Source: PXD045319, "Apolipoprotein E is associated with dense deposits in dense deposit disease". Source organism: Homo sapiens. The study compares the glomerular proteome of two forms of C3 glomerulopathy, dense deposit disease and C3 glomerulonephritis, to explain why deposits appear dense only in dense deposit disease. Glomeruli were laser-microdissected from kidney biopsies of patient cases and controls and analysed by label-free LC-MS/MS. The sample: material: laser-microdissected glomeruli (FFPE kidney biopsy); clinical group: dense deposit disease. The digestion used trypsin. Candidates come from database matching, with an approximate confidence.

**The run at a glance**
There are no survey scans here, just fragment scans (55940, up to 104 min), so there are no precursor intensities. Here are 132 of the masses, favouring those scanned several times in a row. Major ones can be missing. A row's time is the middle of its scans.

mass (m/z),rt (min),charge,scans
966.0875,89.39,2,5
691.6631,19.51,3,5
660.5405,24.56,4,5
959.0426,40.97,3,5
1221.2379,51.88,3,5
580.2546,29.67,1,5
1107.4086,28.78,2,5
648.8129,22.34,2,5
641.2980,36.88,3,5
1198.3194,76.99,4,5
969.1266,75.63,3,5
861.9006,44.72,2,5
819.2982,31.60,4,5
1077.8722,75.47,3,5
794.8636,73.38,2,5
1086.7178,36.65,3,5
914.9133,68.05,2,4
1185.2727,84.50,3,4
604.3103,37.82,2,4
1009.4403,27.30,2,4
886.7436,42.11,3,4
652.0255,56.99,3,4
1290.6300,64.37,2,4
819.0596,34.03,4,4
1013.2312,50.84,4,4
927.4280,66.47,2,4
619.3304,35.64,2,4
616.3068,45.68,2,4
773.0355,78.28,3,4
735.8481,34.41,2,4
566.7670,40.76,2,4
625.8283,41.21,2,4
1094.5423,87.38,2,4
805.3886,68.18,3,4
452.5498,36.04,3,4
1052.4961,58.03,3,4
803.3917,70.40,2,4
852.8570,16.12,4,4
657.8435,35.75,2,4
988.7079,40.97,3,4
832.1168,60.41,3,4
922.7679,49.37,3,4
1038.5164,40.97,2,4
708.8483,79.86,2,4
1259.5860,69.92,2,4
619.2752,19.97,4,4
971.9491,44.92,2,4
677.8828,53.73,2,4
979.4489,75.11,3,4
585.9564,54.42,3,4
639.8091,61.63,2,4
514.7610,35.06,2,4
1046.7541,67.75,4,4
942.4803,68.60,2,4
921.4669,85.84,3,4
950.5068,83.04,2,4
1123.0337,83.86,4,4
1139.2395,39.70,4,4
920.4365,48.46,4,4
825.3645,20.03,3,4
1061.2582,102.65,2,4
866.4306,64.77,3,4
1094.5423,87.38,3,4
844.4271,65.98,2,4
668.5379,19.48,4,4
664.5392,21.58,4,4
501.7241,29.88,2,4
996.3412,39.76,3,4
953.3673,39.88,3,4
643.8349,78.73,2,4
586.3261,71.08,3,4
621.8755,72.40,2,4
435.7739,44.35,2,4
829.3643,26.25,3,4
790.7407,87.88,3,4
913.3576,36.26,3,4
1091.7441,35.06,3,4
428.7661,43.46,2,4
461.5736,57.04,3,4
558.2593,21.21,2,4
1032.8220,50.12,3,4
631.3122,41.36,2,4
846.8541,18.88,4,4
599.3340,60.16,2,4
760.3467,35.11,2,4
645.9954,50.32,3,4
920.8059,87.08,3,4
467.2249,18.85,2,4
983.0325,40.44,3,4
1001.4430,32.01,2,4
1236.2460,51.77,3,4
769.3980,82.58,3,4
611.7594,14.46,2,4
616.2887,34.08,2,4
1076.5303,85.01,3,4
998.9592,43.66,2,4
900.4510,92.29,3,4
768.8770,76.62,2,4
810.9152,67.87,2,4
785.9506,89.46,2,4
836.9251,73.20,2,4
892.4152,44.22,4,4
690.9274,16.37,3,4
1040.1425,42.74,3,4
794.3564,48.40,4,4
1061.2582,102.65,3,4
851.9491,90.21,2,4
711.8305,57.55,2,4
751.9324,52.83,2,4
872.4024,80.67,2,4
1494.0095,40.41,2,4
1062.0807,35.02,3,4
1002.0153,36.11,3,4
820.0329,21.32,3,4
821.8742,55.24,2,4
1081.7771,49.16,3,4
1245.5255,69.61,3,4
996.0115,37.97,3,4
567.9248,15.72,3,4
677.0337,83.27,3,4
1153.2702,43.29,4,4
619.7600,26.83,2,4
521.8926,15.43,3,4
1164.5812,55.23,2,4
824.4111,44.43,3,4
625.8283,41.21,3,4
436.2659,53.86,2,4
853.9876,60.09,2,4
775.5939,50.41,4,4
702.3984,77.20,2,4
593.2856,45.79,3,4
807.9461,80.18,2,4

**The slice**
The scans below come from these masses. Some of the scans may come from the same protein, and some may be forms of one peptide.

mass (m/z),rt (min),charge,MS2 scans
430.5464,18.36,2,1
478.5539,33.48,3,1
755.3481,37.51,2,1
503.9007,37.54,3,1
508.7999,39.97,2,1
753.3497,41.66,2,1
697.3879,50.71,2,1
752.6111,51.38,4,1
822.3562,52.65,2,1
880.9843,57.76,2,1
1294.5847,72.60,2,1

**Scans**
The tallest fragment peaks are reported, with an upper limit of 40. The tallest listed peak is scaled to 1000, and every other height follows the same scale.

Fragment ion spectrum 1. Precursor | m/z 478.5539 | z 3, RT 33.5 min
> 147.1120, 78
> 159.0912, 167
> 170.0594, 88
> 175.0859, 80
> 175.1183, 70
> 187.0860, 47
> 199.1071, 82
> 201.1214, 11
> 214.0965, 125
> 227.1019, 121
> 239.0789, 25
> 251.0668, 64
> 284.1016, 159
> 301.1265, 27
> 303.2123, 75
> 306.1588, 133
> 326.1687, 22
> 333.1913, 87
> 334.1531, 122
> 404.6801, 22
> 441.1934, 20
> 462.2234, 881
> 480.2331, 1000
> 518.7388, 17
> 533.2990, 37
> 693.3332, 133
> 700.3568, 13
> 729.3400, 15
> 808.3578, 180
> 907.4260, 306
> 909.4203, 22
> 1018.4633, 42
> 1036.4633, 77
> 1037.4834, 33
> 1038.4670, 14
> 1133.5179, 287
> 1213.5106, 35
Interpreted peaks: immonium W = 159.09 | y1 = 175.12 | b2-NH3 = 284.10 | b2 = 301.13 | y2 = 303.21 | internal PEV = 326.17 | y6²⁺ = 404.68 | internal PEVD = 441.19 | y8²⁺ = 518.74 | y4 = 533.30 | y5 = 693.33 | y6 = 808.36 | y7 = 907.43 | y8-H2O = 1018.46 | y8 = 1036.46 | y9 = 1133.52
Rank 1: WNPEVDC(+57.02)TEKR
Confidence: very strong, 99%
From: Complement factor H-related protein 5 (CFHR5, Q9BXR6)

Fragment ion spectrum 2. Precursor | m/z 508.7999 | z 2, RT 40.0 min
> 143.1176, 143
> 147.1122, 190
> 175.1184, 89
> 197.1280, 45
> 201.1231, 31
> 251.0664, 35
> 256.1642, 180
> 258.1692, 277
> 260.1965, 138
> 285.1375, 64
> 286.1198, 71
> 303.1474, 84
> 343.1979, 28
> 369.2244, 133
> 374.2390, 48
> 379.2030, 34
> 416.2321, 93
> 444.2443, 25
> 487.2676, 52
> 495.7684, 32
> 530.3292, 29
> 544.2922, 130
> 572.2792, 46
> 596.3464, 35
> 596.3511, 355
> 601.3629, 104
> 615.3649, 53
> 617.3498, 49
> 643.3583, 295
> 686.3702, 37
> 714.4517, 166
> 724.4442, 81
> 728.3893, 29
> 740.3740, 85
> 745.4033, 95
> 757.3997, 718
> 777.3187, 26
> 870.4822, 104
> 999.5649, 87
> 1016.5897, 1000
Interpreted peaks: y1 = 147.11 | y2 = 260.20 | b2-H2O = 285.14 | b2-NH3 = 286.12 | b2 = 303.15 | y3 = 374.24 | b7²⁺ = 379.20 | b3 = 416.23 | b4 = 487.27 | y5 = 530.33 | b5 = 544.29 | y6 = 601.36 | a6 = 615.36 | b6 = 643.36 | y7 = 714.45 | b7-NH3 = 740.37 | b7 = 757.40 | b8 = 870.48 | prec = 1016.59
Rank 1: C(+57.02)K(+14.02)IAGVNIK
Confidence: strong, 90%
From: Complement factor H-related protein 5 (CFHR5, Q9BXR6)

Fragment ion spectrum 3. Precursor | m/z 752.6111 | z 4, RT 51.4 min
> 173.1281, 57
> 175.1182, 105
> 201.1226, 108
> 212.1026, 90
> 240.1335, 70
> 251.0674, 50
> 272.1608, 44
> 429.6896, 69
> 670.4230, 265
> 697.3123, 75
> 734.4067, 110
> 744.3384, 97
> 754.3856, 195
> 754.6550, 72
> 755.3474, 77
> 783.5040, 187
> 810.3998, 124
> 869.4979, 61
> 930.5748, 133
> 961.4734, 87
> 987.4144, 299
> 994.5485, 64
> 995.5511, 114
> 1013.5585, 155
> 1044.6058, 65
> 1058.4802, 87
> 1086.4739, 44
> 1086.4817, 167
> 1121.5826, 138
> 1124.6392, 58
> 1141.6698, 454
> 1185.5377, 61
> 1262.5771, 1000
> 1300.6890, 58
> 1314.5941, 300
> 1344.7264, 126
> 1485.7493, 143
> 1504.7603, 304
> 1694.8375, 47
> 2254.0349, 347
Interpreted peaks: b2-H2O = 240.13 | b7²⁺ = 429.69 | y6 = 670.42 | y7 = 783.50 | y8 = 930.57 | y16²⁺ = 961.47 | b8 = 987.41 | a9 = 1058.48 | b9 = 1086.48 | y10-NH3 = 1124.64 | y10 = 1141.67 | b11 = 1314.59
Rank 1: KEEYGHNEVVEYDC(+57.02)NPNFIINGPK(+14.02)K
Confidence: very weak, 35%
From: Complement factor H-related protein 5 (CFHR5, Q9BXR6), if the peptide is right

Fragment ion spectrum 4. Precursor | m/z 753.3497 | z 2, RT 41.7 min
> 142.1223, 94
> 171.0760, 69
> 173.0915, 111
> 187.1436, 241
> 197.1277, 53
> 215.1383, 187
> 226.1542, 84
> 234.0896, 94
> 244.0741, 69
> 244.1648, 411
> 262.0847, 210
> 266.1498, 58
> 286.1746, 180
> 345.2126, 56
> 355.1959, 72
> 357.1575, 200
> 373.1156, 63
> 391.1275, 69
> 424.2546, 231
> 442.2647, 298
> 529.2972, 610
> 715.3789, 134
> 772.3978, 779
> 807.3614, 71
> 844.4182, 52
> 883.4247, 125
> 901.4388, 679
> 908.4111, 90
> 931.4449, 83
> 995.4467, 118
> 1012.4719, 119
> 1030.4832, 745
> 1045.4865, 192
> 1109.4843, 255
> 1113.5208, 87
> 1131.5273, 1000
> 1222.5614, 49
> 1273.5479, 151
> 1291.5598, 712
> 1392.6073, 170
Interpreted peaks: a2 = 187.14 | b2-H2O = 197.13 | b2 = 215.14 | y2-H2O = 226.15 | internal TC(+57.02)-CO = 234.09 | internal TC(+57.02)-H2O = 244.07 | y2 = 244.16 | internal TC(+57.02) = 262.08 | y3 = 345.21 | b3-H2O = 357.16 | internal C(+57.02)TE-H2O = 373.12 | internal C(+57.02)TE = 391.13 | y4-H2O = 424.25 | y4 = 442.26 | y5 = 529.30 | y6 = 715.38 | y7 = 772.40 | y8-H2O = 883.42 | y8 = 901.44 | y9-H2O = 1012.47 | y9 = 1030.48 | y10-H2O = 1113.52 | y10 = 1131.53 | y11-H2O = 1273.55 | y11 = 1291.56 | y12 = 1392.61
Rank 1: ITC(+57.02)TEEGWSPTPK
Confidence: very strong, 99%
From: Complement factor H-related protein 5 (CFHR5, Q9BXR6) (or a close relative)

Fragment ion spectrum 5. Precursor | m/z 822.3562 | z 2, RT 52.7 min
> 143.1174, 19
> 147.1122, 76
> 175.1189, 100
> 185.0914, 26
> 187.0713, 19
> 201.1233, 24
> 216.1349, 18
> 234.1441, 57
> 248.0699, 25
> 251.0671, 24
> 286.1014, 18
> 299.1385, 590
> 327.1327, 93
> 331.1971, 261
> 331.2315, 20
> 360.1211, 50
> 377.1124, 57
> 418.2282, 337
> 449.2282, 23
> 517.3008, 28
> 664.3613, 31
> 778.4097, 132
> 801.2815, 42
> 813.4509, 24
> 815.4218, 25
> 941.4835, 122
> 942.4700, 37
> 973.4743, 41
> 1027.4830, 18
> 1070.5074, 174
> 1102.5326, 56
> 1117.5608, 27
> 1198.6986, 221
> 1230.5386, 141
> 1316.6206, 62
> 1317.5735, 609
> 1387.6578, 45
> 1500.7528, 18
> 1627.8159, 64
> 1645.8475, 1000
Interpreted peaks: y1 = 147.11 | internal SP = 185.09 | y2-H2O = 216.13 | y2 = 234.14 | internal SC(+57.02) = 248.07 | a2 = 299.14 | b2 = 327.13 | y3 = 331.20 | internal SC(+57.02)E = 377.11 | y4 = 418.23 | y5 = 517.30 | y6 = 664.36 | y7 = 778.41 | y8 = 941.48 | y9 = 1070.51 | y10 = 1230.54 | y11 = 1317.57
Rank 1: YYSC(+57.02)EYNFVSPSK
Confidence: very strong, 99%
From: Complement factor H-related protein 5 (CFHR5, Q9BXR6) (or a close relative)

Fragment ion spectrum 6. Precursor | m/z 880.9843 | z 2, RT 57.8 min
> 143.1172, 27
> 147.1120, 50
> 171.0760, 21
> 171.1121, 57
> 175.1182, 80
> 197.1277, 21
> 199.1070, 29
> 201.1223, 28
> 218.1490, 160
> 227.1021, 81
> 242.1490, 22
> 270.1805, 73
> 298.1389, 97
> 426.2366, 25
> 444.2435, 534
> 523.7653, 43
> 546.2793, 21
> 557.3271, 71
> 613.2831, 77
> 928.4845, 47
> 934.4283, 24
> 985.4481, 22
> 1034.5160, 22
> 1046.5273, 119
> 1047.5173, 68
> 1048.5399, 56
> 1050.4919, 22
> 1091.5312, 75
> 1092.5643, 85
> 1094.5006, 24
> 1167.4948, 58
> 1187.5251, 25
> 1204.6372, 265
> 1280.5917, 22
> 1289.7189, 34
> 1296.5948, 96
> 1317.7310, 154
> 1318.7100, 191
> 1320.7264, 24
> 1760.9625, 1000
Interpreted peaks: a2 = 143.12 | y1 = 147.11 | b2 = 171.11 | y2-NH3 = 201.12 | y2 = 218.15 | b3 = 270.18 | internal PEA = 298.14 | y4-H2O = 426.24 | y4 = 444.24 | b9²⁺ = 546.28 | y5 = 557.33 | b8 = 928.48 | b10 = 1204.64 | prec = 1760.96
Rank 1: VAVLC(+71.04)KENYLLPEAK
Confidence: moderate, 65%
From: Complement factor H-related protein 5 (CFHR5, Q9BXR6), if the peptide is right

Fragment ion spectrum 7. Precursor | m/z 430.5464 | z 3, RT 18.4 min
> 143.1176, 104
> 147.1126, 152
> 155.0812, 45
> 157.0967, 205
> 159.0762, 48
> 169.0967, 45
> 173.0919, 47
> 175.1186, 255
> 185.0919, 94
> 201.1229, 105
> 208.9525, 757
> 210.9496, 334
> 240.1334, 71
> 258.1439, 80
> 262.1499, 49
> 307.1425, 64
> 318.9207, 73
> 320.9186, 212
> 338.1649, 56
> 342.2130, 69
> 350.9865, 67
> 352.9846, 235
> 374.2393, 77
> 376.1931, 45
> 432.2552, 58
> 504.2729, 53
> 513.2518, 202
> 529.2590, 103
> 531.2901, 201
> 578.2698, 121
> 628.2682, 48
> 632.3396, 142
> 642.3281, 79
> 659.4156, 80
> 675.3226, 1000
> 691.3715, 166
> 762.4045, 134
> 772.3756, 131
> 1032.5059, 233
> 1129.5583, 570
Interpreted peaks: y1 = 175.12 | b2 = 201.12 | b3-H2O = 240.13 | b3 = 258.14 | y2 = 262.15 | y3 = 376.19 | y4 = 513.25
Rank 1: LSGKEFN(+0.98)HNSR
Confidence: very strong, 98%
From: Complement factor H-related protein 5 (CFHR5, Q9BXR6)

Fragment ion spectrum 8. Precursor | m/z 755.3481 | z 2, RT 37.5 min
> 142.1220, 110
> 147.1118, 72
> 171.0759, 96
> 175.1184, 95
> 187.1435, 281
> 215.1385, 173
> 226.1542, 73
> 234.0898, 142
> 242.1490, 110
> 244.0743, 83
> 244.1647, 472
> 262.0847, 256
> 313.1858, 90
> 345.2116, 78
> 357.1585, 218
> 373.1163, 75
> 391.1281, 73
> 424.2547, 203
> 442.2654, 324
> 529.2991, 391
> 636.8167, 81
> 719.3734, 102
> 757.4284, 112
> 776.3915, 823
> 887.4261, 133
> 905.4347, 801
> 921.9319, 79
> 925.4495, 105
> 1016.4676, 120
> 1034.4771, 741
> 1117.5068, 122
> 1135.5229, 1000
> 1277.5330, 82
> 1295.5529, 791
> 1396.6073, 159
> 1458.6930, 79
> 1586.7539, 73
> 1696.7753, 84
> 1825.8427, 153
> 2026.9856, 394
Relative to scan 4, the neutral mass is about 4.00 Da heavier. Recurring here: scan 4's b2, y2, y3, y4 and y5. Shifted by that mass: that scan's y6 to 719.37, y7 to 776.39, y8 to 905.43, y9 to 1034.48, y10 to 1135.52.
Interpreted peaks: y1 = 147.11 | a2 = 187.14 | b2 = 215.14 | y2-H2O = 226.15 | internal TC(+57.02)-CO = 234.09 | internal TC(+57.02)-H2O = 244.07 | y2 = 244.16 | internal TC(+57.02) = 262.08 | y3 = 345.21 | b3-H2O = 357.16 | internal C(+57.02)TE-H2O = 373.12 | internal C(+57.02)TE = 391.13 | y4-H2O = 424.25 | y4 = 442.27 | y5 = 529.30 | y6 = 719.37 | y7 = 776.39 | y8-H2O = 887.43 | y8 = 905.43 | y9-H2O = 1016.47 | y9 = 1034.48 | y10-H2O = 1117.51 | y10 = 1135.52 | y11-H2O = 1277.53 | y11 = 1295.55 | y12 = 1396.61
Rank 1: ITC(+57.02)TEEGW(+3.99)SPTPK
Confidence: strong, 90%
From: Complement factor H-related protein 5 (CFHR5, Q9BXR6) (or a close relative)

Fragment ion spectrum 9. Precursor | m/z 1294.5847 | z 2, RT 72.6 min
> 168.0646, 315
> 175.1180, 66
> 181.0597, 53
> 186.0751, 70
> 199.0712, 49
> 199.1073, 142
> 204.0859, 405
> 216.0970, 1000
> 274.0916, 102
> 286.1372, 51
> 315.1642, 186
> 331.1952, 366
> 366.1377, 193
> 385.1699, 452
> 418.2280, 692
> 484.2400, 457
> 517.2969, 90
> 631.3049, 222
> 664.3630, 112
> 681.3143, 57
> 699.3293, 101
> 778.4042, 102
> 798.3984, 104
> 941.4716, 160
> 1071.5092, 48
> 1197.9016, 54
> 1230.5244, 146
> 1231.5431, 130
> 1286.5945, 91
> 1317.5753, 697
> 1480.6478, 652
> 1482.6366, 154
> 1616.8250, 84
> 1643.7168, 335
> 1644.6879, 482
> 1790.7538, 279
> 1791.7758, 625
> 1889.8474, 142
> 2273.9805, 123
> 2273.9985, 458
Against scan 5, this peptide measures about 944.46 Da heavier. Shared peaks include scan 5's y3, y4, y5, y6, y7, y8, y10 and y11.
Interpreted peaks: b2-NH3 = 199.07 | internal PT = 199.11 | b2 = 216.10 | internal GEV = 286.14 | b3 = 315.16 | y3 = 331.20 | internal PTGE = 385.17 | y4 = 418.23 | internal PTGEV = 484.24 | y5 = 517.30 | internal PTGEVF = 631.30 | y6 = 664.36 | b7-H2O = 681.31 | b7 = 699.33 | y7 = 778.40 | b8 = 798.40 | y8 = 941.47 | y10 = 1230.52 | y11 = 1317.58 | y12 = 1480.65 | y13 = 1643.72 | y14 = 1790.75 | y15 = 1889.85 | y19 = 2274.00
Rank 1: SQVPTGEVFYYSC(+57.02)EYNFVSPSK
Confidence: very strong, 99%
From: Complement factor H-related protein 5 (CFHR5, Q9BXR6) (or a close relative)

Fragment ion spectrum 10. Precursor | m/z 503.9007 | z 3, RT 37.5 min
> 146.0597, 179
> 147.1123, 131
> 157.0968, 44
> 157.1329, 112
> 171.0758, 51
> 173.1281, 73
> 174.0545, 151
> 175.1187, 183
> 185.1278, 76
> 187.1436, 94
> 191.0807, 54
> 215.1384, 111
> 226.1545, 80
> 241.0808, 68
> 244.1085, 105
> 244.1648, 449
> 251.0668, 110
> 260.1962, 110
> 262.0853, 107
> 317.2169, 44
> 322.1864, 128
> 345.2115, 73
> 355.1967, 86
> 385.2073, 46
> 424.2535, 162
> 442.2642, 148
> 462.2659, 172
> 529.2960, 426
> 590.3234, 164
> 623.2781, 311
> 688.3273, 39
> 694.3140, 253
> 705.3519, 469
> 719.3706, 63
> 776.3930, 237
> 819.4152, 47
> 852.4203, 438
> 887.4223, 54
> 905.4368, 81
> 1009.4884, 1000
The same neutral mass as scan 8, in a different charge state and at about the same time. Shared peaks include that scan's y1, y2, y3, y4, y5, y6, y7 and y8.
Interpreted peaks: y1 = 147.11 | a2 = 187.14 | b2 = 215.14 | y2-H2O = 226.15 | y2 = 244.16 | y3 = 345.21 | y4-H2O = 424.25 | y4 = 442.26 | y5 = 529.30 | y6 = 719.37 | y7 = 776.39 | y8-H2O = 887.42 | y8 = 905.44
Rank 1: ITC(+57.02)TEEGW(+3.99)SPTPK
Confidence: strong, 90%
From: Complement factor H-related protein 5 (CFHR5, Q9BXR6) (or a close relative)

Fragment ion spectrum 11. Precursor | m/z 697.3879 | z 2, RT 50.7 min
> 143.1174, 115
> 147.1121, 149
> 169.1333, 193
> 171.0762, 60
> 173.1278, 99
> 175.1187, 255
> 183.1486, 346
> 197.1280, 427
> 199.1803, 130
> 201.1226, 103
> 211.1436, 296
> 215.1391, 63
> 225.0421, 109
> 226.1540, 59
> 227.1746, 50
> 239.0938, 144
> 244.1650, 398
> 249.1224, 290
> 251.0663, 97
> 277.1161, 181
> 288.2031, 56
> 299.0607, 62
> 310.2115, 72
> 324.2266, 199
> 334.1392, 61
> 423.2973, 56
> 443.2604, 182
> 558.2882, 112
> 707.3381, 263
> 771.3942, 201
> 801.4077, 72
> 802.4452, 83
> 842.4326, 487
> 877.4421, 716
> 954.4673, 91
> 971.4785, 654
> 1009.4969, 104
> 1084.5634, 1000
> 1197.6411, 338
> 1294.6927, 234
Interpreted peaks: y1 = 147.11 | a2 = 169.13 | internal PI-CO = 183.15 | b2 = 197.13 | internal IL-CO = 199.18 | internal PI = 211.14 | y2-H2O = 226.15 | internal IL = 227.17 | y2 = 244.17 | b3 = 310.21 | internal PIL = 324.23 | b4 = 423.30 | y4 = 443.26 | y5 = 558.29 | y7 = 771.39 | y8 = 842.43 | y9 = 971.48 | y10 = 1084.56 | y11 = 1197.64 | y12 = 1294.69
Rank 1: VPILEANVDAQPK
Confidence: very strong, 99%
From: Complement factor H-related protein 5 (CFHR5, Q9BXR6)

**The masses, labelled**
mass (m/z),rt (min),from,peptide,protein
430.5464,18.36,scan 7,LSGKEFN(+0.98)HNSR,CFHR5
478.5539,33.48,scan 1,WNPEVDC(+57.02)TEKR,CFHR5
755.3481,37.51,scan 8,ITC(+57.02)TEEGW(+3.99)SPTPK,CFHR5 (or a close relative)
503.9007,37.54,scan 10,ITC(+57.02)TEEGW(+3.99)SPTPK,CFHR5 (or a close relative)
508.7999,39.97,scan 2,C(+57.02)K(+14.02)IAGVNIK,CFHR5
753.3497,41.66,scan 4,ITC(+57.02)TEEGWSPTPK,CFHR5 (or a close relative)
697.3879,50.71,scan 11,VPILEANVDAQPK,CFHR5
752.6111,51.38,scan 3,KEEYGHNEVVEYDC(+57.02)NPNFIINGPK(+14.02)K (only a guess),"CFHR5, if the peptide is right"
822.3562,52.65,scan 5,YYSC(+57.02)EYNFVSPSK,CFHR5 (or a close relative)
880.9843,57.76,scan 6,VAVLC(+71.04)KENYLLPEAK (uncertain),"CFHR5, if the peptide is right"
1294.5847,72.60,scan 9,SQVPTGEVFYYSC(+57.02)EYNFVSPSK,CFHR5 (or a close relative)

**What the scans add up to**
- Scans 1, 2, 4, 5, 7, 8, 9, 10 and 11: 7 peptides of Complement factor H-related protein 5 (CFHR5, Q9BXR6). These scans cover residues 43-64, 70-82, 149-161, 331-339, 344-354 and 375-385 of its 569 residues. 3 of the peptides could also come from a close relative. Scans 3 and 6 may belong here too.